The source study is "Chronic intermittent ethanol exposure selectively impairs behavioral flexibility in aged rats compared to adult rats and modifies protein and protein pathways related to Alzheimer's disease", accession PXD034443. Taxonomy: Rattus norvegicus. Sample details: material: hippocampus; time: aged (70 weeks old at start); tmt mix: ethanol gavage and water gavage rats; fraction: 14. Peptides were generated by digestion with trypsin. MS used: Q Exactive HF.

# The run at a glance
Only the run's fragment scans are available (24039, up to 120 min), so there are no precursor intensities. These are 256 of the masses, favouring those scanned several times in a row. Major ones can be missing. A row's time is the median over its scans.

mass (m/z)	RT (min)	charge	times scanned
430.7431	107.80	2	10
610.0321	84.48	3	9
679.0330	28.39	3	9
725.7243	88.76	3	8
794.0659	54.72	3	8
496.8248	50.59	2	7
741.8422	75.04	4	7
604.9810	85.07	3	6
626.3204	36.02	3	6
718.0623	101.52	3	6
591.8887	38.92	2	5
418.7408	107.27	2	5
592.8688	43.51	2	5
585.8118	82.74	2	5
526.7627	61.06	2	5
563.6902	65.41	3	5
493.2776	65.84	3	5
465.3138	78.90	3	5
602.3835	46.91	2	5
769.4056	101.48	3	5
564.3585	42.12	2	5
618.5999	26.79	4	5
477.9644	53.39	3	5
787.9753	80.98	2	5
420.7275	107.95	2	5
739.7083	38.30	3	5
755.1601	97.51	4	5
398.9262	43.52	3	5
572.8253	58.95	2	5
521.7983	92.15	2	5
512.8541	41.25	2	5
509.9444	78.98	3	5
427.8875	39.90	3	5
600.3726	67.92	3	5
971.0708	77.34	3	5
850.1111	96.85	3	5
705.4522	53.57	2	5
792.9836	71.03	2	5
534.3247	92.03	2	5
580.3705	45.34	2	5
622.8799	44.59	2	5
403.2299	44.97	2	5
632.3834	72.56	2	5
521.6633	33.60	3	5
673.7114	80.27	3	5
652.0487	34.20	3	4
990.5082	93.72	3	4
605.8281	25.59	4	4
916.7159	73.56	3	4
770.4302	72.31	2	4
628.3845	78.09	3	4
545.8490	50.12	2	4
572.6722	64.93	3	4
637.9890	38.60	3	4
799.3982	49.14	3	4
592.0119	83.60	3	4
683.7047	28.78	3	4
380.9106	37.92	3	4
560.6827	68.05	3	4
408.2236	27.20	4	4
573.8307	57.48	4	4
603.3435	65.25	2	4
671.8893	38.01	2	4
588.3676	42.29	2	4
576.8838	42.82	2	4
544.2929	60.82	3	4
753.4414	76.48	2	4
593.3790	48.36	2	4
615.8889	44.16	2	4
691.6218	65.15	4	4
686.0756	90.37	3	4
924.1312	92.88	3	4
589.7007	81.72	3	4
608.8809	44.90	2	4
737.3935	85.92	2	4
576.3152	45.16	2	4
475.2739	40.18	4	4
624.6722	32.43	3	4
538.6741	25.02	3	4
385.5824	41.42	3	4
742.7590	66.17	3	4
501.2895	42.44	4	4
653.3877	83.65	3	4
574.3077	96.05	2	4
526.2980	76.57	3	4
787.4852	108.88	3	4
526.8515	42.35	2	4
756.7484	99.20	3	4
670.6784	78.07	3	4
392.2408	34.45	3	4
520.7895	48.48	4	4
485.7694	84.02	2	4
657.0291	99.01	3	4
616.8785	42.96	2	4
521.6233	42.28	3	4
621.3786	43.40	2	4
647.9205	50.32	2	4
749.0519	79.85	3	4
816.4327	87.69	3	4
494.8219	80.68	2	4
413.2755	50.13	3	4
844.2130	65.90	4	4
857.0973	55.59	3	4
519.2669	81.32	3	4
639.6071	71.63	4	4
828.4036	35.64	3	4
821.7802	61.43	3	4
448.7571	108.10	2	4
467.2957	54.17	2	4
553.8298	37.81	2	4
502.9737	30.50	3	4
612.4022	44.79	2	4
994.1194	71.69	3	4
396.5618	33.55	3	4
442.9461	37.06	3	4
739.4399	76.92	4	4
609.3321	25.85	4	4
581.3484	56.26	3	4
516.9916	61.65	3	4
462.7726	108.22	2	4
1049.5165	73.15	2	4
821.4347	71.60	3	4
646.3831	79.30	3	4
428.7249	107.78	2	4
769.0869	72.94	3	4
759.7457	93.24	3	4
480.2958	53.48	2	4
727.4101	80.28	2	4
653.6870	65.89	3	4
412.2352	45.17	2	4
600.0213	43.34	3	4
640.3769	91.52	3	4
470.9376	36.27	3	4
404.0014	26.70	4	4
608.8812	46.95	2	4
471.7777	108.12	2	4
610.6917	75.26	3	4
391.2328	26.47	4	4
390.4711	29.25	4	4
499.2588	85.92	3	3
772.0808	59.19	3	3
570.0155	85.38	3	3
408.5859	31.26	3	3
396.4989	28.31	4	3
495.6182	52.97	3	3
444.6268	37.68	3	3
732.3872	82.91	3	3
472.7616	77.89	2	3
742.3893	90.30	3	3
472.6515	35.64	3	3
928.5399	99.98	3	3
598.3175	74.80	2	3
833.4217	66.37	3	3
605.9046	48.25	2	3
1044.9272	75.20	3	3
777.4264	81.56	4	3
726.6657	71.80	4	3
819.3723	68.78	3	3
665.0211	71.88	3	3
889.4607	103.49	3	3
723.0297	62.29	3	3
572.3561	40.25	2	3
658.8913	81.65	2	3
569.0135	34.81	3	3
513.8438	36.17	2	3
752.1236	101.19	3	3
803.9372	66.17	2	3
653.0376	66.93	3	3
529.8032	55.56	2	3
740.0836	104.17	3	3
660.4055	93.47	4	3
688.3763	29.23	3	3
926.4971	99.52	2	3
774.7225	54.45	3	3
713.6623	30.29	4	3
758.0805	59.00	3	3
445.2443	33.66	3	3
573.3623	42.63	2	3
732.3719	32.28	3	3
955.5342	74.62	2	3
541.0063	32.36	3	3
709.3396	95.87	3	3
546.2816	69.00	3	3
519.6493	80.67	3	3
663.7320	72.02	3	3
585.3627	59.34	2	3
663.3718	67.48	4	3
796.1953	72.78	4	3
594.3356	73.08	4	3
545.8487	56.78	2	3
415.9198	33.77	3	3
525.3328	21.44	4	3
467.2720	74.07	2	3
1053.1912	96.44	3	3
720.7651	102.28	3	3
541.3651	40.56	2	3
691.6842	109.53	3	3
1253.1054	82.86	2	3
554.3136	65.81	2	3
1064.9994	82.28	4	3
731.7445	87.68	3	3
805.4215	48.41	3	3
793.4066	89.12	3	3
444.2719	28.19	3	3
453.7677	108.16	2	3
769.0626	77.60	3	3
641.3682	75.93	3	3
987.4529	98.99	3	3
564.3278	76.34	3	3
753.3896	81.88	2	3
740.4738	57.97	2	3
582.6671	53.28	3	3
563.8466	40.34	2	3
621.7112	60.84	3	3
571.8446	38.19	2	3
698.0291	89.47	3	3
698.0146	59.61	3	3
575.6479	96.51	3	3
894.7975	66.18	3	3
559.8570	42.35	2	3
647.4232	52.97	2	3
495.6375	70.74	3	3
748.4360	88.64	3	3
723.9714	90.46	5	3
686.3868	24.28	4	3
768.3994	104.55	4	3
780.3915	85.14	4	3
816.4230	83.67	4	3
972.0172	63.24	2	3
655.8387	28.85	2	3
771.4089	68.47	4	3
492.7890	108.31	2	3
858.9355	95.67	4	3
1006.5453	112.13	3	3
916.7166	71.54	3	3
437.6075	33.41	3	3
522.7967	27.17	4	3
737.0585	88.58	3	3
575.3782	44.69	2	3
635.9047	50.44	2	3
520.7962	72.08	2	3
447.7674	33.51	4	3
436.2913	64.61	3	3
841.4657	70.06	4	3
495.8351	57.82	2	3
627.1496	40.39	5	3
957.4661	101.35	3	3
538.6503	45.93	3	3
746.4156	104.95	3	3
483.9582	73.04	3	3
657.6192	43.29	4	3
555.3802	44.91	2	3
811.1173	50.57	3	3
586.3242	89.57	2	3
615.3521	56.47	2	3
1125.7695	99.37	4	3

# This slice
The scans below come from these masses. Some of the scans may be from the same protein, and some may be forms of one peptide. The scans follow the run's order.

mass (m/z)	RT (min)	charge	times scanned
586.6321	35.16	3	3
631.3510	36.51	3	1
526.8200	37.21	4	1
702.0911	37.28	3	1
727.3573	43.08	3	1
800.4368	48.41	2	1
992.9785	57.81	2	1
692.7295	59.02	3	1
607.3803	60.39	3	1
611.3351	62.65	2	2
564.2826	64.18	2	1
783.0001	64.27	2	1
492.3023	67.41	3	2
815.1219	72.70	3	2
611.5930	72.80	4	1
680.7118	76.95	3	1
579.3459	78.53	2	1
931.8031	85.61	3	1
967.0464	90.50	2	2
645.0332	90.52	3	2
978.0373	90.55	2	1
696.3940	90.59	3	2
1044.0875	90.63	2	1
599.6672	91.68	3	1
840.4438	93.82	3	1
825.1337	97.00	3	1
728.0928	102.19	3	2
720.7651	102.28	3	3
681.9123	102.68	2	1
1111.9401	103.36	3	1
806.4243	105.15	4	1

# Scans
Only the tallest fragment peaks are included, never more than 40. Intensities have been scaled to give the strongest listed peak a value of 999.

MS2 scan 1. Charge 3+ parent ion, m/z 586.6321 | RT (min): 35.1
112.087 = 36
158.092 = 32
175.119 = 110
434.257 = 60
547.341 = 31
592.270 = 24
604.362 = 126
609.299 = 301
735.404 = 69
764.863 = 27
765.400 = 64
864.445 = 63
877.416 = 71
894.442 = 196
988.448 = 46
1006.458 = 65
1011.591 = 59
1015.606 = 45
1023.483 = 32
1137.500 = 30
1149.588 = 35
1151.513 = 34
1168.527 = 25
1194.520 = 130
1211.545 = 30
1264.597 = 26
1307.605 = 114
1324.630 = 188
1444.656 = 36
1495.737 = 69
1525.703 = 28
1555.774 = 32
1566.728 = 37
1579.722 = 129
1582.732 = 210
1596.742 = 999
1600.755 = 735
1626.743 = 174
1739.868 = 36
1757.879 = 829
Peptide: [TMTpro]-ELGMEERPYSSR (prob. 0.99)
Source protein: ADP-ribosylhydrolase ARH3 (Adprs, F7FP45)
Peak assignments: {"1757.88": "precursor", "609.30": "y5", "894.44": "y7", "1324.63": "y11", "1194.52": "y10-17", "604.36": "b3", "1307.61": "y11-17", "175.12": "y1", "877.42": "y7-17", "735.40": "b4", "1006.46": "y8-17", "765.40": "y6", "864.45": "b5", "434.26": "b1", "112.09": "imm R-17", "1149.59": "b7", "1023.48": "y8", "158.09": "y1-17", "547.34": "b2", "1211.55": "y10", "1137.50": "y9-17", "592.27": "y5-17"}

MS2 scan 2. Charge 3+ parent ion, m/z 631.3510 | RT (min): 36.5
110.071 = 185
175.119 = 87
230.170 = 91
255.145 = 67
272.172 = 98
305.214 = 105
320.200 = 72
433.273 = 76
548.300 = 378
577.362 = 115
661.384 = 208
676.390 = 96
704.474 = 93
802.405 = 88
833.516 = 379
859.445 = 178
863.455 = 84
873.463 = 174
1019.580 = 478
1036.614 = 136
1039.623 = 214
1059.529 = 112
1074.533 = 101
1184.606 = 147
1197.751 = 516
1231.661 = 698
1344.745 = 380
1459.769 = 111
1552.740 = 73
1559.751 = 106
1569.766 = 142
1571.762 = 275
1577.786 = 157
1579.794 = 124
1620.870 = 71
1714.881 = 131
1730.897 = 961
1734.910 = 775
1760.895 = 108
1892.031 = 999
Peptide: [TMTpro]-QDLPN[Deamidated]ADEK[TMTpro]PR (prob. 0.99)
Source protein: Heat shock protein 105 kDa (Hsph1, Q66HA8)
Peak assignments: {"1892.03": "precursor", "1231.66": "y8", "1019.58": "y6", "1344.75": "y9", "833.52": "y4", "548.30": "b2", "661.38": "b3", "873.46": "b5", "1059.53": "b7", "1459.77": "y10", "305.21": "tag ion", "272.17": "y2", "704.47": "y3", "175.12": "y1", "433.27": "b1", "1620.87": "b9", "255.15": "y2-17"}

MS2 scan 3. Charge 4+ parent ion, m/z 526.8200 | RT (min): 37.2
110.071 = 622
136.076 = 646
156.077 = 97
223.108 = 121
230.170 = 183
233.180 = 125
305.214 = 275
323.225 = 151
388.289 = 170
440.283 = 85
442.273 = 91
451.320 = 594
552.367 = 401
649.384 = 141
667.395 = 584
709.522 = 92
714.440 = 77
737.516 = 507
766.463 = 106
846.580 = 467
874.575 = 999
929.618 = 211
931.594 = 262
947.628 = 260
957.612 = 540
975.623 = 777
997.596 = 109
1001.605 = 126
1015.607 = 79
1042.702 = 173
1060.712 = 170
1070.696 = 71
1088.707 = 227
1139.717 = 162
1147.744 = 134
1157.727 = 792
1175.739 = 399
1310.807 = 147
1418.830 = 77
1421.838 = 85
Peptide: [TMTpro]-K[TMTpro]HTLSYVDTK[TMTpro] (prob. 0.99)
Source protein: Succinate dehydrogenase [ubiquinone] flavoprotein subunit, mitochondrial (Sdha, Q920L2)
Peak assignments: {"874.58": "b2", "1157.73": "b5-18", "975.62": "b3", "136.08": "imm Y", "110.07": "imm H", "451.32": "y1", "667.40": "y3", "957.61": "b3-18", "737.52": "b1", "846.58": "a2", "552.37": "y2", "1175.74": "b5", "305.21": "tag ion", "947.63": "a3", "1088.71": "b4", "1060.71": "a4", "649.38": "y3-18", "1147.74": "a5", "766.46": "y4", "709.52": "a1", "1070.70": "b4-18"}

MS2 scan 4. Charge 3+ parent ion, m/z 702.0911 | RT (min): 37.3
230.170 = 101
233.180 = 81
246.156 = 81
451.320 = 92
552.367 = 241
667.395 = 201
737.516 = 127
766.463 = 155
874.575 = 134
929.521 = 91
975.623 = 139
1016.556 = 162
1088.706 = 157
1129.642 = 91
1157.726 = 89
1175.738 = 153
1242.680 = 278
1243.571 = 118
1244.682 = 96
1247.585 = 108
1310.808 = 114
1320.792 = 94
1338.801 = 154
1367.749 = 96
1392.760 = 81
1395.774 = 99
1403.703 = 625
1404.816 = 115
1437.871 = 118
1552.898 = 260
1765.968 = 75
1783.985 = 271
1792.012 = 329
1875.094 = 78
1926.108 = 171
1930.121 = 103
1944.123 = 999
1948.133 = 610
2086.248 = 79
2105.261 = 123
The same neutral mass as scan 3, in a different charge state and at about the same time. The peaks in common include scan 3's b2, b3, b4, b5, y1, y2, y3 and y4.
Peptide: [TMTpro]-K[TMTpro]HTLSYVDTK[TMTpro] (prob. 0.99)
Source protein: Succinate dehydrogenase [ubiquinone] flavoprotein subunit, mitochondrial (Sdha, Q920L2)
Peak assignments: {"1552.90": "b8", "552.37": "y2", "667.40": "y3", "1016.56": "y6", "1088.71": "b4", "766.46": "y4", "1338.80": "b6", "1175.74": "b5", "975.62": "b3", "874.58": "b2", "737.52": "b1", "1437.87": "b7", "1310.81": "a6", "1367.75": "y9", "1320.79": "b6-18", "451.32": "y1", "1129.64": "y7", "929.52": "y5", "1157.73": "b5-18"}

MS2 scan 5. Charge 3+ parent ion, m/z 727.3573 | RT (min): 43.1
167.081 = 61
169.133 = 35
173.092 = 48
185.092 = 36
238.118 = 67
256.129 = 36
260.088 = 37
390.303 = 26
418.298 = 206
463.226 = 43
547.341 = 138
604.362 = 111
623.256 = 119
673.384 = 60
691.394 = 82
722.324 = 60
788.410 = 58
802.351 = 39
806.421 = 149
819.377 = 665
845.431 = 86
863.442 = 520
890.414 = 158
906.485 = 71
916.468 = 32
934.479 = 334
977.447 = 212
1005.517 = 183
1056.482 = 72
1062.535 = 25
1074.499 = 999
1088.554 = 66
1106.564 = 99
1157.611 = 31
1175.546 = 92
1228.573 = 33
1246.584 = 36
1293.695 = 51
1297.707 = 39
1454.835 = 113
Peptide: [TMTpro]-IEGSN[Deamidated]GAATPSAPVC[Carbamidomethyl]GSGSR (prob. 0.99)
Source protein: SRC kinase signaling inhibitor 1 (Srcin1, Q9QXY2)
Peak assignments: {"1074.50": "y11", "819.38": "y8", "863.44": "b6", "934.48": "b7", "977.45": "y10", "418.30": "b1", "1005.52": "b8", "890.41": "y9", "806.42": "b5", "547.34": "b2", "623.26": "y6", "604.36": "b3", "1106.56": "b9", "1175.55": "y12", "845.43": "b6-18", "691.39": "b4", "1056.48": "y11-18", "906.49": "a7", "238.12": "int PSA-18", "1088.55": "b9-18", "167.08": "int PS-18", "722.32": "y7", "673.38": "b4-18", "788.41": "b5-18", "173.09": "int AT", "463.23": "y5", "802.35": "y8-17", "260.09": "int GSN[Deamidated]", "1246.58": "y13", "185.09": "int PS", "256.13": "int PSA", "1228.57": "y13-18", "916.47": "b7-18", "390.30": "a1"}

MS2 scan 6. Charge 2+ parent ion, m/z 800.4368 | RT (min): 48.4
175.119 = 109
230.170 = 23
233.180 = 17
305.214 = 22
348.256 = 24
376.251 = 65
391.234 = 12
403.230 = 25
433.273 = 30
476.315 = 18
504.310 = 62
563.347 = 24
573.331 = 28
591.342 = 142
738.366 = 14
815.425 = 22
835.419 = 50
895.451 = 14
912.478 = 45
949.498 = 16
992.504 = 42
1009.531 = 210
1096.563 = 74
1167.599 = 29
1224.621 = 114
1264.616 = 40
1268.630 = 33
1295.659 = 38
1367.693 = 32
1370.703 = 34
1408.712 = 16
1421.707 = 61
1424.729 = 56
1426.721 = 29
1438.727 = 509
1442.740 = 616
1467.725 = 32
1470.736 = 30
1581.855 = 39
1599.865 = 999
Peptide: [TMTpro]-AGASPPPVSELDR (prob. 0.99)
Source protein: Transmembrane protein 160 (Tmem160, A0ABK0LXL8)
Peak assignments: {"1599.87": "precursor", "1009.53": "y9", "591.34": "b4", "1224.62": "y12", "175.12": "y1", "1096.56": "y10", "376.25": "b1", "504.31": "b3", "912.48": "y8", "992.50": "y9-17", "433.27": "b2", "1167.60": "y11", "573.33": "b4-18", "403.23": "y3", "563.35": "a4", "348.26": "a1", "815.43": "y7", "305.21": "tag ion", "476.32": "a3", "895.45": "y8-17", "391.23": "int PPPV"}

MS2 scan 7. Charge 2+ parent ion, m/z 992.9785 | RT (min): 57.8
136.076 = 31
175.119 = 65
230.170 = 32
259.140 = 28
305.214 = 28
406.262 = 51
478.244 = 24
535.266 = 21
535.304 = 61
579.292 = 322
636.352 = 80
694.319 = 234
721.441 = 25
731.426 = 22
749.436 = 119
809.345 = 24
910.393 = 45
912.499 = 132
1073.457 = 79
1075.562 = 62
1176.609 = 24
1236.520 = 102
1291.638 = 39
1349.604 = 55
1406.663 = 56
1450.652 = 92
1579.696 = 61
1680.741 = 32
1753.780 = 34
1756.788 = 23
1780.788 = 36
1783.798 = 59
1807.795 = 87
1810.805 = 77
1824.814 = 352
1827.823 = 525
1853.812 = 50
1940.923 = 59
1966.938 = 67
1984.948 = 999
Peptide: [TMTpro]-TETLYYTDDTAMTR (prob. 0.99)
Source protein: ADP-ribosylhydrolase ARH3 (Adprs, F7FP45)
Peak assignments: {"1984.95": "precursor", "579.29": "y5", "694.32": "y6", "912.50": "b5", "749.44": "b4", "1236.52": "y10", "1450.65": "y12", "636.35": "b3", "1073.46": "y9", "175.12": "y1", "1075.56": "b6", "1579.70": "y13", "535.30": "b2", "1406.66": "b9", "1349.60": "y11", "406.26": "b1", "910.39": "y8", "1291.64": "b8", "136.08": "imm Y", "259.14": "y2-17", "305.21": "tag ion", "721.44": "a4", "809.35": "y7", "1176.61": "b7", "478.24": "y4", "731.43": "b4-18"}

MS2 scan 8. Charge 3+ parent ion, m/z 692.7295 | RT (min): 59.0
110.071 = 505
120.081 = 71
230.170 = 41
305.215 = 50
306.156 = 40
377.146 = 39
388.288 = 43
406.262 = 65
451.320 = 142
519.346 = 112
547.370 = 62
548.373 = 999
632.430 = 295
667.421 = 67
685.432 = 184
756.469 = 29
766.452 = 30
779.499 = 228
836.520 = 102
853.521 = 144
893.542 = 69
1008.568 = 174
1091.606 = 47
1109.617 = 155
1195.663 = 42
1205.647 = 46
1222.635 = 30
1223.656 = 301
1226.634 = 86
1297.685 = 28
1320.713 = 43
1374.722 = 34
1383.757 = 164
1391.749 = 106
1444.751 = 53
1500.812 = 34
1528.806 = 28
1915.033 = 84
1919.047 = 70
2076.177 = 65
Peptide: [TMTpro]-TLLFGGDTNPAHPK[TMTpro] (prob. 0.99)
Source protein: Protein-serine/threonine kinase (Pdk3, A6IPZ9)
Peak assignments: {"548.37": "y2", "110.07": "imm H", "1223.66": "b9", "632.43": "b3", "779.50": "b4", "685.43": "y3", "1008.57": "b7", "1109.62": "b8", "853.52": "y5", "451.32": "y1", "519.35": "b2", "1391.75": "b11", "836.52": "b5", "120.08": "imm F", "893.54": "b6", "667.42": "y3-18", "406.26": "b1", "2076.18": "precursor", "1444.75": "y11", "305.22": "tag ion", "1091.61": "b8-18", "1205.65": "b9-18", "1320.71": "b10", "1195.66": "a9", "306.16": "int PAH", "377.15": "int FGGD", "1500.81": "a12", "1374.72": "b11-17", "756.47": "y4", "1297.69": "y10", "1528.81": "b12"}

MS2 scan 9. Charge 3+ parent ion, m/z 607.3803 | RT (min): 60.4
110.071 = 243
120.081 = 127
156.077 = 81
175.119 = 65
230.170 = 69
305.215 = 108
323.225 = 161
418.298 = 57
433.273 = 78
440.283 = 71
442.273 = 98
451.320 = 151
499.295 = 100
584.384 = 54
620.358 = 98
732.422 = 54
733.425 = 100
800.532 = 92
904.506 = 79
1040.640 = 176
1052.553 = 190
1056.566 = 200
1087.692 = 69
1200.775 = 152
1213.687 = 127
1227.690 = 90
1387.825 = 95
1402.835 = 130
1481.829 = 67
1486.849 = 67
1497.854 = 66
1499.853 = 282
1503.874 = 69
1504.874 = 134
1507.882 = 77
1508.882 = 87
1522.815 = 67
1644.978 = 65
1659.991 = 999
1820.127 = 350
Peptide: [TMTpro]-ISDLGGGVPLRK[TMTpro] (prob. 0.99)
Source protein: Protein-serine/threonine kinase (Pdk3, A6IPZ9)
Peak assignments: {"1820.13": "precursor", "1200.78": "y9", "451.32": "y1", "1402.84": "y11", "305.22": "tag ion", "620.36": "b3", "800.53": "y4-17", "904.51": "b7", "1087.69": "y8", "418.30": "b1"}

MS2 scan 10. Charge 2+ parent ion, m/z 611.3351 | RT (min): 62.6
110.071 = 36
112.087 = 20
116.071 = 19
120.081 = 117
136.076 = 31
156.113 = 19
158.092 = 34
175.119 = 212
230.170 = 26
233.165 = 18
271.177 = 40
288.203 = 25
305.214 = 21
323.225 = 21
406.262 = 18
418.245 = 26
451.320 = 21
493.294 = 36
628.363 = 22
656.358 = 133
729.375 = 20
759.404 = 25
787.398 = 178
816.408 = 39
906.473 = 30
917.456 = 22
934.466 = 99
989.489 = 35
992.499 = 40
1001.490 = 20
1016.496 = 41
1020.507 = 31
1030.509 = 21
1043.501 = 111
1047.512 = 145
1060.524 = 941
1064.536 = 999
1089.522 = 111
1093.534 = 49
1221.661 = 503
Peptide: [TMTpro]-TSYMFLR (prob. 0.99)
Source protein: Protein-serine/threonine kinase (Pdk3, A6IPZ9)
Peak assignments: {"1221.66": "precursor", "175.12": "y1", "787.40": "b4", "656.36": "b3", "120.08": "imm F", "934.47": "b5", "271.18": "y2-17", "816.41": "y6", "493.29": "b2", "158.09": "y1-17", "136.08": "imm Y", "906.47": "a5", "418.25": "y3-17", "288.20": "y2", "759.40": "a4", "628.36": "a3", "305.21": "tag ion", "729.38": "y5", "112.09": "imm R-17", "406.26": "b1"}

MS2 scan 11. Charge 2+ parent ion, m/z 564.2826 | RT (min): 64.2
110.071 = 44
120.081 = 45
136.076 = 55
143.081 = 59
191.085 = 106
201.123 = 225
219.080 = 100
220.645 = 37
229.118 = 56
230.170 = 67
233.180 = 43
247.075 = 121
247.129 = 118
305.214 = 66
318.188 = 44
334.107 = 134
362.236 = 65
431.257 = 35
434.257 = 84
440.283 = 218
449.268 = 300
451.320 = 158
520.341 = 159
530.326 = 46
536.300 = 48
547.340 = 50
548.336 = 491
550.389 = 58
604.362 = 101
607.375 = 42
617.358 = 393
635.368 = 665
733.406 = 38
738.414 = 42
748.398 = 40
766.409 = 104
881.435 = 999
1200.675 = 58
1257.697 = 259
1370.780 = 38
Peptide: [TMTpro]-GSVSMDLD (prob. 0.99)
Source protein: Heat shock protein 105 kDa (Hsph1, Q66HA8)
Peak assignments: {"881.44": "b6", "635.37": "b4", "548.34": "b3", "617.36": "b4-18", "449.27": "b2", "520.34": "a3", "334.11": "int SMD", "247.08": "int MD", "247.13": "y2", "191.09": "int SM-28", "766.41": "b5", "219.08": "int SM", "305.21": "tag ion", "362.24": "b1", "229.12": "y2-18", "530.33": "b3-18", "607.38": "a4", "738.41": "a5", "748.40": "b5-18", "431.26": "b2-18"}

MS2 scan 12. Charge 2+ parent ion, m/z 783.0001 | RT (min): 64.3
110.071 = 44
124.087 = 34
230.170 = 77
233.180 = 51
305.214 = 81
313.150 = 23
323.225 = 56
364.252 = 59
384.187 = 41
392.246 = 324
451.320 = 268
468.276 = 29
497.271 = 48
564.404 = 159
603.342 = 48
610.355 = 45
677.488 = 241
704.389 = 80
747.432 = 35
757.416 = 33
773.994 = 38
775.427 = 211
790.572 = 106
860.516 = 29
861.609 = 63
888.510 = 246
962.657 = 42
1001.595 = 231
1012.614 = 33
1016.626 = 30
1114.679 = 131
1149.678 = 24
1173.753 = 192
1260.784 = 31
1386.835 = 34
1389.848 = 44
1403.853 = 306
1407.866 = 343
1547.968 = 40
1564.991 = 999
Peptide: [TMTpro]-SPNTAILIK[TMTpro] (prob. 0.99)
Source protein: SRC kinase signaling inhibitor 1 (Srcin1, Q9QXY2)
Peak assignments: {"1564.99": "precursor", "392.25": "b1", "451.32": "y1", "888.51": "b6", "677.49": "y3", "1001.60": "b7", "775.43": "b5", "1173.75": "y8", "564.40": "y2", "1114.68": "b8", "790.57": "y4", "305.21": "tag ion", "704.39": "b4", "861.61": "y5", "364.25": "a1", "603.34": "b3", "497.27": "int PNTAI", "610.36": "int PNTAIL", "962.66": "y6", "384.19": "int PNTA", "773.99": "precursor-18^2+", "747.43": "a5", "757.42": "b5-18", "860.52": "a6", "313.15": "int PNT"}

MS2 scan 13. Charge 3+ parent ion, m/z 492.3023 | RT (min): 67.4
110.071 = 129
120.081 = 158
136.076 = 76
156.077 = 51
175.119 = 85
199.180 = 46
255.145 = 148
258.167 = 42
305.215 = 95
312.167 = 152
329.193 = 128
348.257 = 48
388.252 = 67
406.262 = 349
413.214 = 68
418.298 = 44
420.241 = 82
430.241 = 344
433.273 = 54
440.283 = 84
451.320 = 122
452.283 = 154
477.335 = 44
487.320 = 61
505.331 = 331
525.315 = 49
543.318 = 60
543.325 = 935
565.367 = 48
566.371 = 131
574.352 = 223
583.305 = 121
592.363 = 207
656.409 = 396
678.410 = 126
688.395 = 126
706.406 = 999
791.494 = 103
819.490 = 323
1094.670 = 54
Peptide: [TMTpro]-TVSNLILTGPR (prob. 0.99)
Source protein: DEP domain containing MTOR-interacting protein (Deptor, A0A8I6AIZ7)
Peak assignments: {"706.41": "b4", "543.33": "y5", "656.41": "y6", "406.26": "b1", "430.24": "y4", "505.33": "b2", "819.49": "b5", "574.35": "b3-18", "592.36": "b3", "312.17": "y3-17", "255.15": "y2-17", "329.19": "y3", "678.41": "a4", "688.40": "b4-18", "791.49": "a5", "305.22": "tag ion", "175.12": "y1", "413.21": "y4-17", "487.32": "b2-18", "525.32": "y5-18", "477.34": "a2"}

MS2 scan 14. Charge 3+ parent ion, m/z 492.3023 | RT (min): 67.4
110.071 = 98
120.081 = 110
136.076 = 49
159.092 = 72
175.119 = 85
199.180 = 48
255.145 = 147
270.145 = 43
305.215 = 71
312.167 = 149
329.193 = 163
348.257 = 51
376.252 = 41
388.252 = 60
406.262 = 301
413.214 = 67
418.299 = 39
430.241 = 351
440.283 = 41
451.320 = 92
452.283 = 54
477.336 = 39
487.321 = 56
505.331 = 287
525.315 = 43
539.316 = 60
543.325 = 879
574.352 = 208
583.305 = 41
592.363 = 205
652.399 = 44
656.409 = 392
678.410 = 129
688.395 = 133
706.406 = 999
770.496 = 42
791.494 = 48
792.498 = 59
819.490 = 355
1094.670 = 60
Same precursor as scan 13 and at about the same time. Recurring here: scan 13's b3, b4, b5, y1, y3, y4, y5 and y6.
Peptide: [TMTpro]-TVSNLILTGPR (prob. 0.99)
Source protein: DEP domain containing MTOR-interacting protein (Deptor, A0A8I6AIZ7)
Peak assignments: {"706.41": "b4", "543.33": "y5", "656.41": "y6", "819.49": "b5", "430.24": "y4", "406.26": "b1", "505.33": "b2", "574.35": "b3-18", "592.36": "b3", "329.19": "y3", "312.17": "y3-17", "255.15": "y2-17", "688.40": "b4-18", "678.41": "a4", "175.12": "y1", "305.22": "tag ion", "413.21": "y4-17", "487.32": "b2-18", "791.49": "a5", "525.32": "y5-18", "477.34": "a2"}

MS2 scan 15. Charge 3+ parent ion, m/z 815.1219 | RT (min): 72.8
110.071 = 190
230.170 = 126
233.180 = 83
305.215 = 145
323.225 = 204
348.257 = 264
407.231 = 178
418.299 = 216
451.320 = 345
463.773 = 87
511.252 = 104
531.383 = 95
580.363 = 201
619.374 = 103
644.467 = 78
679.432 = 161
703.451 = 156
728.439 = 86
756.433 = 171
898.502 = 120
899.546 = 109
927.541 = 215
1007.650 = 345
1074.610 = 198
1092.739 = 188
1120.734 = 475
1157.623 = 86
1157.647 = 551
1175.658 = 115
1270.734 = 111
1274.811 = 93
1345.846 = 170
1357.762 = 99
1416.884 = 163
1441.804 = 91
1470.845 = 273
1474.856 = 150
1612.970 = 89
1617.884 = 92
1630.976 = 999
Peptide: [TMTpro]-VNTHGIFTISTASMVEK[TMTpro] (prob. 0.90)
Source protein: Heat shock protein 105 kDa (Hsph1, Q66HA8)
Peak assignments: {"451.32": "y1", "580.36": "y2", "110.07": "imm H", "407.23": "b5^2+", "756.43": "b4", "679.43": "y3", "305.22": "tag ion", "619.37": "b3", "463.77": "b6^2+", "728.44": "a4", "1157.62": "b8-17"}

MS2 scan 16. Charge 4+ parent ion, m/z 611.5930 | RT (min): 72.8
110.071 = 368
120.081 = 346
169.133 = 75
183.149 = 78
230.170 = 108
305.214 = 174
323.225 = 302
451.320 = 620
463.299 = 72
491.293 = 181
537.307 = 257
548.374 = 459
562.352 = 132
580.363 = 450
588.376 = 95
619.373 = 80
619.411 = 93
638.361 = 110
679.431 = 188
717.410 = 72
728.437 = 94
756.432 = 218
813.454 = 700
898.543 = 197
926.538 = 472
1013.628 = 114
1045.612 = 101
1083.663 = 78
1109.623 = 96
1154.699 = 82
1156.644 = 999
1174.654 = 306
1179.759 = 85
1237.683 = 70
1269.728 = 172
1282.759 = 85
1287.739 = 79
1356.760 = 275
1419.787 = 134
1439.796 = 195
Same neutral mass as scan 15, in a different charge state and at about the same time. The peaks in common include scan 15's b3, b4, y1, y2 and y3.
Peptide: [TMTpro]-VNTHGIFTISTASMVEK[TMTpro] (prob. 0.99)
Source protein: Heat shock protein 105 kDa (Hsph1, Q66HA8)
Peak assignments: {"1156.64": "b8-18", "813.45": "b5", "451.32": "y1", "926.54": "b6", "580.36": "y2", "110.07": "imm H", "120.08": "imm F", "1174.65": "b8", "1356.76": "b10-18", "537.31": "b7^2+", "756.43": "b4", "898.54": "a6", "679.43": "y3", "305.21": "tag ion", "562.35": "y2-18", "728.44": "a4", "619.37": "b3", "1287.74": "b9"}

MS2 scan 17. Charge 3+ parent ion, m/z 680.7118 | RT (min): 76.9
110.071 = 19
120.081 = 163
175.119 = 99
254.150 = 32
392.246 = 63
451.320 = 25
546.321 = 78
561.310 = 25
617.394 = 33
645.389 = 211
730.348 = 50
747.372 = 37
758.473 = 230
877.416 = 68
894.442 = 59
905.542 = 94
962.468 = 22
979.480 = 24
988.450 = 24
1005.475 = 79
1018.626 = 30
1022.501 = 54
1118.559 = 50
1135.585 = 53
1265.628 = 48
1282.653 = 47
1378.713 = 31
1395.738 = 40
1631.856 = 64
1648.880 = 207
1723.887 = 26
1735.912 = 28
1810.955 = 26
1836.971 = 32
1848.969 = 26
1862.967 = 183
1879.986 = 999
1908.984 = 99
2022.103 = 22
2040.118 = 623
Peptide: [TMTpro]-SPGVLFLQFGEETRR (prob. 0.99)
Source protein: SRC kinase signaling inhibitor 1 (Srcin1, Q9QXY2)
Peak assignments: {"2040.12": "precursor", "758.47": "b5", "645.39": "b4", "1648.88": "y14", "120.08": "imm F", "175.12": "y1", "905.54": "b6", "1005.48": "y8-17", "546.32": "b3", "877.42": "y7-17", "1631.86": "y14-17", "392.25": "b1", "894.44": "y7", "1022.50": "y8", "1135.59": "y9", "1118.56": "y9-17", "730.35": "y6-17", "1265.63": "y10-17", "1282.65": "y10", "1395.74": "y11", "747.37": "y6", "617.39": "a4", "254.15": "int PGV", "1378.71": "y11-17", "1018.63": "b7", "1848.97": "b14-17", "561.31": "y4"}

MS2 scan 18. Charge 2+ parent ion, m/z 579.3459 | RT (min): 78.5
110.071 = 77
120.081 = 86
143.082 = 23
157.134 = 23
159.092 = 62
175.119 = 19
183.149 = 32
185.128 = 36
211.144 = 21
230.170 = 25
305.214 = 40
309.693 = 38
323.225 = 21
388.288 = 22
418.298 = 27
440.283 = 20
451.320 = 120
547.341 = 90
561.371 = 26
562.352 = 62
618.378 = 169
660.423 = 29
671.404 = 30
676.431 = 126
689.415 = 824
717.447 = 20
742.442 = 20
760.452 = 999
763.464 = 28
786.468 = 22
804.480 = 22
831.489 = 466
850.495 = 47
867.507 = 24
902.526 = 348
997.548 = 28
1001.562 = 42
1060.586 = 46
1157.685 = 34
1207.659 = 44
Peptide: LPPSSPQK[TMTpro] (prob. 0.85)
Source protein: SRC kinase signaling inhibitor 1 (Srcin1, Q9QXY2)
Peak assignments: {"676.43": "y3", "451.32": "y1", "562.35": "y2-17", "850.50": "y5", "305.21": "tag ion", "1157.69": "precursor", "183.15": "a2", "763.46": "y4", "561.37": "y2-18", "211.14": "b2"}

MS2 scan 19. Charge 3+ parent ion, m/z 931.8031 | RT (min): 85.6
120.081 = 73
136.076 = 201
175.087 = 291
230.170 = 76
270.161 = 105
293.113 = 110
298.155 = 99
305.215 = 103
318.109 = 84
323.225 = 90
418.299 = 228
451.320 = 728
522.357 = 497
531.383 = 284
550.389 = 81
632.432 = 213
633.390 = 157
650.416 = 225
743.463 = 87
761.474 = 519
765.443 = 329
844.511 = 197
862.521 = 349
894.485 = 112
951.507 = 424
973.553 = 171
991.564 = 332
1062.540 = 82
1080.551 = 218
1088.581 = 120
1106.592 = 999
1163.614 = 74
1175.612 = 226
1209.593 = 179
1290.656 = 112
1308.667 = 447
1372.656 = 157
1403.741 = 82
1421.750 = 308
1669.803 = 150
Peptide: [TMTpro]-LLTETEDW[Oxidation]LYEEGEDQAK[TMTpro] (prob. 0.90)
Source protein: Heat shock protein 105 kDa (Hsph1, Q66HA8)
Peak assignments: {"1106.59": "b7", "451.32": "y1", "761.47": "b4", "522.36": "y2", "1308.67": "b8", "951.51": "y6", "862.52": "b5", "991.56": "b6", "765.44": "y4", "1421.75": "b9", "531.38": "b2", "418.30": "b1", "650.42": "y3", "1080.55": "y7", "632.43": "b3", "136.08": "imm Y", "844.51": "b5-18", "1209.59": "y8", "973.55": "b6-18", "633.39": "y3-17", "1372.66": "y9", "1669.80": "y11-18", "1088.58": "b7-18", "1290.66": "b8-18", "894.49": "y5", "293.11": "int YE", "305.22": "tag ion", "743.46": "b4-18", "318.11": "int DW[Oxidation]", "1062.54": "y7-18", "1403.74": "b9-18"}

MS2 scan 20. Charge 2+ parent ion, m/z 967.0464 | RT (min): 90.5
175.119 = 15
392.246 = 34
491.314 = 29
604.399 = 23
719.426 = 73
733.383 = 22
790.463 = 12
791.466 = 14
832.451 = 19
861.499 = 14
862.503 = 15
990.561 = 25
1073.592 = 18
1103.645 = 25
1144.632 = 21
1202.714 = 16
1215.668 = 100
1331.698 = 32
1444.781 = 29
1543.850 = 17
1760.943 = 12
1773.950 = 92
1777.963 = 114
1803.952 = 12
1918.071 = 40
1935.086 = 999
Peptide: [TMTpro]-SVLDAAQIVGLNC[Carbamidomethyl]LR (prob. 0.90)
Source protein: Heat shock protein 105 kDa (Hsph1, Q66HA8)
Peak assignments: {"719.43": "b4", "392.25": "b1", "491.31": "b2", "604.40": "b3", "862.50": "b6 isotope", "175.12": "y1", "861.50": "b6", "790.46": "b5"}

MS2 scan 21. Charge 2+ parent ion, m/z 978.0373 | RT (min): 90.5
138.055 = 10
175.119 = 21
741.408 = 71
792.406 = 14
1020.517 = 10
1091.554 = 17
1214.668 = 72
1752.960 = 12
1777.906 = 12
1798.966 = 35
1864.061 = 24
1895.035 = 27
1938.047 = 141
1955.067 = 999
Peptide: [TMTpro]-SVLDAAQIVGLNC[Carbamidomethyl]LR with a sodium ion in place of a proton (+21.982 Da) (unlocalised) (prob. 0.40)
Source protein: Heat shock protein 105 kDa (Hsph1, Q66HA8), if the peptide is right
Peak assignments: {"1955.07": "precursor", "1214.67": "y11", "741.41": "b4", "175.12": "y1"}

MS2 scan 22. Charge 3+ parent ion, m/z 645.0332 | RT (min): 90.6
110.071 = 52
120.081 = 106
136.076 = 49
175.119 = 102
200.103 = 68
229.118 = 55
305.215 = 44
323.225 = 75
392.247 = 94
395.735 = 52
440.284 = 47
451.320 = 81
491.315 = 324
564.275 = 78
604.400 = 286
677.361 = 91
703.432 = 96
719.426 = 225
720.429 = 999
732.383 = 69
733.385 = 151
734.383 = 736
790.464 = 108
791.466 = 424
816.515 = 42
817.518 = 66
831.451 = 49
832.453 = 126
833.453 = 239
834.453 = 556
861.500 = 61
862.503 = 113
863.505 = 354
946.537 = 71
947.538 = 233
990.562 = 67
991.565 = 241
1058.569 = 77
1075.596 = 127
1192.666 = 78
Same neutral mass as scan 20, at another charge and at about the same time. Shared peaks include that scan's b1, b2, b3, b4, b5, b6 and y1.
Peptide: [TMTpro]-SVLDAAQIVGLNC[Carbamidomethyl]LR (prob. 0.99)
Source protein: Heat shock protein 105 kDa (Hsph1, Q66HA8)
Peak assignments: {"491.32": "b2", "604.40": "b3", "719.43": "b4", "790.46": "b5", "175.12": "y1", "392.25": "b1", "732.38": "y6", "861.50": "b6", "831.45": "y7", "305.22": "tag ion"}

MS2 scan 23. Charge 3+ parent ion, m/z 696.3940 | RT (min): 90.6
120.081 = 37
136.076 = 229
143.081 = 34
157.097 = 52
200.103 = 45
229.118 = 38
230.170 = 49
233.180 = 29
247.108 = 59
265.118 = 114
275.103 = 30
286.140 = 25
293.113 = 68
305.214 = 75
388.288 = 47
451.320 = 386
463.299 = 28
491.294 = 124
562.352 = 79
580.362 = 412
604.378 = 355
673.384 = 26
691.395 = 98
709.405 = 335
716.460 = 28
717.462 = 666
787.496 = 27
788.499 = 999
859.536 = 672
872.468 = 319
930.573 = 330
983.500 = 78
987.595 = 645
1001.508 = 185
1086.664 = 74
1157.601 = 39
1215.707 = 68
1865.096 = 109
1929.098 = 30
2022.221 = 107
Peptide: [TMTpro]-WLLAAAGVEYEEK[TMTpro] (prob. 0.99)
Source protein: Glutathione S-transferase A6 (Gsta6, Q6AXY0)
Peak assignments: {"788.50": "b4", "859.54": "b5", "717.46": "b3", "987.60": "b7", "580.36": "y2", "451.32": "y1", "604.38": "b2", "709.41": "y3", "930.57": "b6", "872.47": "y4", "136.08": "imm Y", "1001.51": "y5", "491.29": "b1", "265.12": "int EY-28", "691.40": "y3-18", "562.35": "y2-18", "983.50": "y5-18", "305.21": "tag ion", "1086.66": "b8", "1215.71": "b9", "293.11": "int EY", "157.10": "int GV", "200.10": "int AAG", "1157.60": "y7", "229.12": "int VE", "143.08": "int AA", "275.10": "int EY-18", "463.30": "a1", "286.14": "int GVE"}

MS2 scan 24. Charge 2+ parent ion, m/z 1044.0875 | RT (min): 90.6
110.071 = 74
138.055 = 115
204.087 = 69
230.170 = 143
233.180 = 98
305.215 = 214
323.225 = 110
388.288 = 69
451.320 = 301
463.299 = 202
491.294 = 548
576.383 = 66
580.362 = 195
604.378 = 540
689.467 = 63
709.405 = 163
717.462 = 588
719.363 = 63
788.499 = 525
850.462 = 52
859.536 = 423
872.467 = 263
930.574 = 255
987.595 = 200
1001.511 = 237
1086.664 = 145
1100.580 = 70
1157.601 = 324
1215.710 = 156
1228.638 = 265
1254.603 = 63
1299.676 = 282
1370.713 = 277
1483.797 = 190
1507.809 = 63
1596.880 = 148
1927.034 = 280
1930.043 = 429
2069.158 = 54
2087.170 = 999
The same neutral mass as scan 23, at another charge and at about the same time. The peaks in common include scan 23's b8, b9, y1, y2, y3, y4, y5 and y7.
Peptide: [TMTpro]-WLLAAAGVEYEEK[TMTpro] (prob. 0.99)
Source protein: Glutathione S-transferase A6 (Gsta6, Q6AXY0)
Peak assignments: {"2087.17": "precursor", "717.46": "b3", "491.29": "b1", "604.38": "b2", "788.50": "b4", "859.54": "b5", "1157.60": "y7", "451.32": "y1", "1299.68": "y9", "1370.71": "y10", "1228.64": "y8", "872.47": "y4", "930.57": "b6", "1001.51": "y5", "305.22": "tag ion", "463.30": "a1", "987.60": "b7", "580.36": "y2", "1483.80": "y11", "709.41": "y3", "1215.71": "b9", "1596.88": "y12", "1086.66": "b8", "1100.58": "y6", "576.38": "a2", "1507.81": "b11", "689.47": "a3"}

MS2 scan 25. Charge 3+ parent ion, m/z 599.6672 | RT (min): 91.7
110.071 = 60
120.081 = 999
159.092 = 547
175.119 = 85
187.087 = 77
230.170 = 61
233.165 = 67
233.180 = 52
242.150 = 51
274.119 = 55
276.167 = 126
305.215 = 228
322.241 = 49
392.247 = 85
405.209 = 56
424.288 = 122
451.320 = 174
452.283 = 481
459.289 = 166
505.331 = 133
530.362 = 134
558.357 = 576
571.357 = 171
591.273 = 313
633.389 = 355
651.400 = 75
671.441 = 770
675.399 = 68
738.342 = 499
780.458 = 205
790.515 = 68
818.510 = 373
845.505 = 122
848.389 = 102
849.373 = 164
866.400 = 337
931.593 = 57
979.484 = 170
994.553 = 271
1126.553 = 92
Peptide: [TMTpro]-PGVLFLQFGEETR (prob. 0.99)
Source protein: SRC kinase signaling inhibitor 1 (Srcin1, Q9QXY2)
Peak assignments: {"120.08": "imm F", "671.44": "b4", "558.36": "b3", "738.34": "y6", "818.51": "b5", "866.40": "y7", "591.27": "y5", "305.22": "tag ion", "979.48": "y8", "459.29": "b2", "849.37": "y7-17", "530.36": "a3", "276.17": "y2", "848.39": "y7-18", "1126.55": "y9", "175.12": "y1", "790.52": "a5", "931.59": "b6", "405.21": "y3", "242.15": "int LQ"}

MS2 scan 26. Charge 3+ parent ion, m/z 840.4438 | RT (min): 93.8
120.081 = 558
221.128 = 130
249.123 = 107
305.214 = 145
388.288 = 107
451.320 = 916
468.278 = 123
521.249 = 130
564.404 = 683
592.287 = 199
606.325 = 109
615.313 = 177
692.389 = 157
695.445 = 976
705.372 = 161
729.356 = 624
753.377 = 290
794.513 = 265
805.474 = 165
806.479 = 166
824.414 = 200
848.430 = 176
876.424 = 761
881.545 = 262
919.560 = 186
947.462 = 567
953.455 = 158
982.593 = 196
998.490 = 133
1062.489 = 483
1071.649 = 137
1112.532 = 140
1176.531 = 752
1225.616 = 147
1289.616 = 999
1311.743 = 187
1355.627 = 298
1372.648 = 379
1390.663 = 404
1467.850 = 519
Peptide: [TMTpro]-YM[Oxidation]GGFADNITFTSVMLK[TMTpro] (prob. 0.99)
Source protein: NADH dehydrogenase [ubiquinone] 1 beta subcomplex subunit 3 (Ndufb3, A0A8I5Y9A4)
Peak assignments: {"1289.62": "b9", "695.45": "y3", "451.32": "y1", "876.42": "b5", "1176.53": "b8", "564.40": "y2", "729.36": "b4", "947.46": "b6", "120.08": "imm F", "1062.49": "b7", "1390.66": "b10", "1372.65": "b10-18", "794.51": "y4", "881.55": "y5", "982.59": "y6", "615.31": "b2", "848.43": "a5", "1225.62": "b9-64", "305.21": "tag ion", "1112.53": "b8-64", "998.49": "b7-64", "221.13": "int TF-28", "468.28": "b1", "249.12": "int TF"}

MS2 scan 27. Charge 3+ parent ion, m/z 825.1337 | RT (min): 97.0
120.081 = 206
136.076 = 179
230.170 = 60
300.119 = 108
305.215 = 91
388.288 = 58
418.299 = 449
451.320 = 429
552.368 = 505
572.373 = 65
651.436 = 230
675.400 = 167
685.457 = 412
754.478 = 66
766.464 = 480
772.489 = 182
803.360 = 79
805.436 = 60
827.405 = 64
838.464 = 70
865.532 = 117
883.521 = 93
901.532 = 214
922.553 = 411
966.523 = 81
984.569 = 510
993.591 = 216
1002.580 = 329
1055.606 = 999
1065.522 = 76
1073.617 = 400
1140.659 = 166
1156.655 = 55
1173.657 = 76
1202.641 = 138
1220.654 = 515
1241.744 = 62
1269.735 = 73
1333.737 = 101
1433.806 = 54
Peptide: [TMTpro]-LPGISETAM[Oxidation]IFAGVDVTK[TMTpro] (prob. 0.99)
Source protein: Succinate dehydrogenase [ubiquinone] flavoprotein subunit, mitochondrial (Sdha, Q920L2)
Peak assignments: {"1055.61": "b8-18", "1220.65": "b9", "984.57": "b7-18", "552.37": "y2", "766.46": "y4", "418.30": "b1", "451.32": "y1", "685.46": "b4", "922.55": "y6", "1073.62": "b8", "1002.58": "b7", "651.44": "y3", "993.59": "y7", "901.53": "b6", "120.08": "imm F", "772.49": "b5", "1140.66": "y8", "1202.64": "b9-18", "865.53": "y5", "1333.74": "b10", "883.52": "b6-18", "305.22": "tag ion", "1269.74": "b10-64", "754.48": "b5-18", "572.37": "b3", "1156.66": "b9-64"}

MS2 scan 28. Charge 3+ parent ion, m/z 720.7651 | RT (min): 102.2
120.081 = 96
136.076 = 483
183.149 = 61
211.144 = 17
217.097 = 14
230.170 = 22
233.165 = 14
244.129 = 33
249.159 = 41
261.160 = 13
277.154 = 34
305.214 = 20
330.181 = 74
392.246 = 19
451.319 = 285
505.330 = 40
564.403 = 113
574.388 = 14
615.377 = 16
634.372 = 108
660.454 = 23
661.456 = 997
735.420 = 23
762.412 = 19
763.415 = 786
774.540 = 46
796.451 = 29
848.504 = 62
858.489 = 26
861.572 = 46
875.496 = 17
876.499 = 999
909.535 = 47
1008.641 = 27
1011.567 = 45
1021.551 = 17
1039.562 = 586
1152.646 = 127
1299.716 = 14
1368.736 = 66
Peptide: [TMTpro]-SLEEIYLFSLPIK[TMTpro] (prob. 0.90); or [TMTpro]-SLEEIYLFSLPLK[TMTpro] (prob. 0.10)
I/L variants: identical fragment masses.
Source protein: Small ribosomal subunit protein uS5 (Rps2, P27952)
Peak assignments (best match): {"876.50": "b5", "661.46": "y3", "763.42": "b4", "1039.56": "b6", "136.08": "imm Y", "451.32": "y1", "1152.65": "b7", "564.40": "y2", "634.37": "b3", "120.08": "imm F", "1368.74": "b9-18", "848.50": "a5", "183.15": "int LP-28", "861.57": "y5", "774.54": "y4", "1011.57": "a6", "249.16": "int IY-28", "505.33": "b2", "277.15": "int IY", "1008.64": "y6", "858.49": "b5-18", "735.42": "a4", "305.21": "tag ion", "392.25": "b1", "1021.55": "b6-18", "211.14": "int LP", "1299.72": "b8", "233.17": "int LF-28", "261.16": "int LF"}

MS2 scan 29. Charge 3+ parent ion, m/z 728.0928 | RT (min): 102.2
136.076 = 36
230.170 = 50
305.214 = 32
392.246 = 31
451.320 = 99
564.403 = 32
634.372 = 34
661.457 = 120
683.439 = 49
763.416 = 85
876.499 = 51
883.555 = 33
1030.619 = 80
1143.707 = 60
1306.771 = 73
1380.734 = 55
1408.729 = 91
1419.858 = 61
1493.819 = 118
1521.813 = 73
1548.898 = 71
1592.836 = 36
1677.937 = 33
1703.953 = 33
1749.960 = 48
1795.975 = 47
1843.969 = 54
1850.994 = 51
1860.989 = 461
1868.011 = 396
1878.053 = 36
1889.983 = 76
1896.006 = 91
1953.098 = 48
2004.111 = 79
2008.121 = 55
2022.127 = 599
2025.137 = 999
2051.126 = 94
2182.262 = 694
Peptide: unassigned

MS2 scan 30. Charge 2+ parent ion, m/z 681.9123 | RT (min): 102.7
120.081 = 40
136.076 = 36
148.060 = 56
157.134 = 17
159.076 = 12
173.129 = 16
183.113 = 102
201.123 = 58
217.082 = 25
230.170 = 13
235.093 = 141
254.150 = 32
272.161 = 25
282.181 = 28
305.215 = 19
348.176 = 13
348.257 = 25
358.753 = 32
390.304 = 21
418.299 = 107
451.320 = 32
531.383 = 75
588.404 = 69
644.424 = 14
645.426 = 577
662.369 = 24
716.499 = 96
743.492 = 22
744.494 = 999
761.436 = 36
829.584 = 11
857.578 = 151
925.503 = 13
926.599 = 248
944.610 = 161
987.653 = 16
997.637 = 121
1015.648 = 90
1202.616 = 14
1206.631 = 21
Peptide: [TMTpro]-ILGGVISAISE (prob. 0.99)
Source protein: Calpain small subunit 1 (Capns1, Q64537)
Peak assignments: {"744.49": "b5", "645.43": "b4", "926.60": "b7-18", "944.61": "b7", "857.58": "b6", "235.09": "y2", "997.64": "b8-18", "418.30": "b1", "183.11": "int IS-18", "716.50": "a5", "1015.65": "b8", "531.38": "b2", "588.40": "b3", "201.12": "int IS", "148.06": "y1", "254.15": "int ISA-18", "217.08": "y2-18", "272.16": "int ISA", "390.30": "a1", "305.22": "tag ion", "987.65": "a8", "173.13": "int IS-28", "348.18": "y3", "159.08": "int SA", "829.58": "a6"}

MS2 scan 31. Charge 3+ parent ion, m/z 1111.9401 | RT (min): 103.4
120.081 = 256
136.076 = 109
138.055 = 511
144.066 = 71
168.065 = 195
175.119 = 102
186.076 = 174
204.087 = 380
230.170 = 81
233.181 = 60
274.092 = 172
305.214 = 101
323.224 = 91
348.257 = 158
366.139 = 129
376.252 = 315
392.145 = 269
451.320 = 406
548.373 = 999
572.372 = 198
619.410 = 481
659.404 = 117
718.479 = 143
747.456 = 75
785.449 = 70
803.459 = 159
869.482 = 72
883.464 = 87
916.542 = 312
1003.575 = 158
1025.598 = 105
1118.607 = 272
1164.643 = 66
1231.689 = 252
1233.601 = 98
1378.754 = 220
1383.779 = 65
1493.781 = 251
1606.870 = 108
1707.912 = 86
Peptide: [TMTpro]-APVSSGLSDLFDLTSGVGTLSGSYVAPK[TMTpro] (prob. 0.99)
Source protein: AP-1 complex subunit beta-1 (Ap1b1, P52303)
Peak assignments: {"548.37": "y2", "619.41": "y3", "451.32": "y1", "376.25": "b1", "916.54": "b7", "1118.61": "b9", "120.08": "imm F", "1231.69": "b10", "1493.78": "b12", "1378.75": "b11", "572.37": "b3", "803.46": "b6", "348.26": "a1", "1003.58": "b8", "718.48": "y4", "659.40": "b4", "136.08": "imm Y", "1606.87": "b13", "1025.60": "y7", "305.21": "tag ion", "1707.91": "b14", "785.45": "b6-18", "1383.78": "y11"}

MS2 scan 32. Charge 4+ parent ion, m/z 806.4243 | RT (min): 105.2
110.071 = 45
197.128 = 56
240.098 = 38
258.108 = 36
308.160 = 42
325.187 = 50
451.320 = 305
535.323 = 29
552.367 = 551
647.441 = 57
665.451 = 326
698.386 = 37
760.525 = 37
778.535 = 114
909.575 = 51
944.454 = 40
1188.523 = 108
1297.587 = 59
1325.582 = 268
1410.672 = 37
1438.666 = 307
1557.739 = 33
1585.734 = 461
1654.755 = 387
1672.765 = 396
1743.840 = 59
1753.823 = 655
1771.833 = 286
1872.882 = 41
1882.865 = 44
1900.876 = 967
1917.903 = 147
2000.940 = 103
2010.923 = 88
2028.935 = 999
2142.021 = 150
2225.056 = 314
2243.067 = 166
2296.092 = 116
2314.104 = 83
Peptide: [TMTpro]-VMYMDEDHLFSVEQITAMLLTK[TMTpro] (prob. 0.99)
Source protein: Heat shock protein 105 kDa (Hsph1, Q66HA8)
Peak assignments: {"2028.94": "b14", "1900.88": "b13", "1753.82": "b12-18", "552.37": "y2", "1585.73": "b10", "1672.77": "b11", "1654.76": "b11-18", "665.45": "y3", "2225.06": "b16-18", "1438.67": "b9", "451.32": "y1", "1771.83": "b12", "1325.58": "b8", "2243.07": "b16", "2142.02": "b15", "2296.09": "b17-18", "778.54": "y4", "1188.52": "b7", "2000.94": "a14", "2010.92": "b14-18", "2314.10": "b17", "1743.84": "a12", "1297.59": "a8", "647.44": "y3-18", "909.58": "y5", "110.07": "imm H", "1882.87": "b13-18", "1872.88": "a13", "944.45": "b5", "240.10": "int EQ-18", "1410.67": "a9", "760.53": "y4-18", "698.39": "b3", "258.11": "int EQ", "1557.74": "a10", "535.32": "b2"}

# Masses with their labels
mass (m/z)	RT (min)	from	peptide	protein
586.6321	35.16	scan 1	[TMTpro]-ELGMEERPYSSR	Adprs
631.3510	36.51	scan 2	[TMTpro]-QDLPN[Deamidated]ADEK[TMTpro]PR	Hsph1
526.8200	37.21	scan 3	[TMTpro]-K[TMTpro]HTLSYVDTK[TMTpro]	Sdha
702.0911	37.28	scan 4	[TMTpro]-K[TMTpro]HTLSYVDTK[TMTpro]	Sdha
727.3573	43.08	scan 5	[TMTpro]-IEGSN[Deamidated]GAATPSAPVC[Carbamidomethyl]GSGSR	Srcin1
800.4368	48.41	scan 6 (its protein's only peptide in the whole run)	[TMTpro]-AGASPPPVSELDR	Tmem160 (rests on one peptide)
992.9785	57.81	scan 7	[TMTpro]-TETLYYTDDTAMTR	Adprs
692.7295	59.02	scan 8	[TMTpro]-TLLFGGDTNPAHPK[TMTpro]	Pdk3
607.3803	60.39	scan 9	[TMTpro]-ISDLGGGVPLRK[TMTpro]	Pdk3
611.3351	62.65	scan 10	[TMTpro]-TSYMFLR	Pdk3
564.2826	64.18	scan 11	[TMTpro]-GSVSMDLD	Hsph1
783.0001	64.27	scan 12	[TMTpro]-SPNTAILIK[TMTpro]	Srcin1
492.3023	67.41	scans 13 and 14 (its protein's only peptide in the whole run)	[TMTpro]-TVSNLILTGPR	Deptor (rests on one peptide)
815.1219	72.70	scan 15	[TMTpro]-VNTHGIFTISTASMVEK[TMTpro]	Hsph1
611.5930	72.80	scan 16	[TMTpro]-VNTHGIFTISTASMVEK[TMTpro]	Hsph1
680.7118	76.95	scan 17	[TMTpro]-SPGVLFLQFGEETRR	Srcin1
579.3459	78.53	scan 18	LPPSSPQK[TMTpro]	Srcin1
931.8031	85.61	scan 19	[TMTpro]-LLTETEDW[Oxidation]LYEEGEDQAK[TMTpro]	Hsph1
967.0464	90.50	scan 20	[TMTpro]-SVLDAAQIVGLNC[Carbamidomethyl]LR	Hsph1
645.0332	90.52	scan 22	[TMTpro]-SVLDAAQIVGLNC[Carbamidomethyl]LR	Hsph1
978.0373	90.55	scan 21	[TMTpro]-SVLDAAQIVGLNC[Carbamidomethyl]LR, carrying a sodium ion in place of a proton (+21.982 Da) at an undetermined site (only a guess)	Hsph1, if the peptide is right
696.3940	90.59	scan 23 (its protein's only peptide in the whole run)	[TMTpro]-WLLAAAGVEYEEK[TMTpro]	Gsta6 (rests on one peptide)
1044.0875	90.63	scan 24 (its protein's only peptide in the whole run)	[TMTpro]-WLLAAAGVEYEEK[TMTpro]	Gsta6 (rests on one peptide)
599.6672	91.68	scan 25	[TMTpro]-PGVLFLQFGEETR	Srcin1
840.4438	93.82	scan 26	[TMTpro]-YM[Oxidation]GGFADNITFTSVMLK[TMTpro]	Ndufb3
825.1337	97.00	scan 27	[TMTpro]-LPGISETAM[Oxidation]IFAGVDVTK[TMTpro]	Sdha
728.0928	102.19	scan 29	no label	-
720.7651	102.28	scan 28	[TMTpro]-SLEEIYLFSLPIK[TMTpro]	Rps2
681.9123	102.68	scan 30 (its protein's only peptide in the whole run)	[TMTpro]-ILGGVISAISE	Capns1 (rests on one peptide)
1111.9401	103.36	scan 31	[TMTpro]-APVSSGLSDLFDLTSGVGTLSGSYVAPK[TMTpro]	Ap1b1
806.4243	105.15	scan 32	[TMTpro]-VMYMDEDHLFSVEQITAMLLTK[TMTpro]	Hsph1

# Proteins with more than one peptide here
- Scans 1 and 7: 2 peptides of ADP-ribosylhydrolase ARH3 (Adprs, F7FP45). These scans cover residues 76-89 and 240-251 of its 370 residues.
- Scans 2, 11, 15, 16, 19, 20, 22 and 32: 6 peptides of Heat shock protein 105 kDa (Hsph1, Q66HA8). These scans cover residues 103-124, 155-169, 186-196, 484-500, 669-686 and 851-858 of its 858 residues. Scan 21 may belong here too.
- Scans 3, 4 and 27: 2 peptides of Succinate dehydrogenase [ubiquinone] flavoprotein subunit, mitochondrial (Sdha, Q920L2). These scans cover residues 372-389 and 616-625 of its 656 residues.
- Scans 5, 12, 17, 18 and 25: 5 peptides of SRC kinase signaling inhibitor 1 (Srcin1, Q9QXY2). These scans cover residues 214-228, 260-268, 504-511 and 634-653 of its 1197 residues.
- Scans 8, 9 and 10: 3 peptides of Protein-serine/threonine kinase (Pdk3, A6IPZ9). These scans cover residues 44-50, 169-182 and 285-296 of its 415 residues.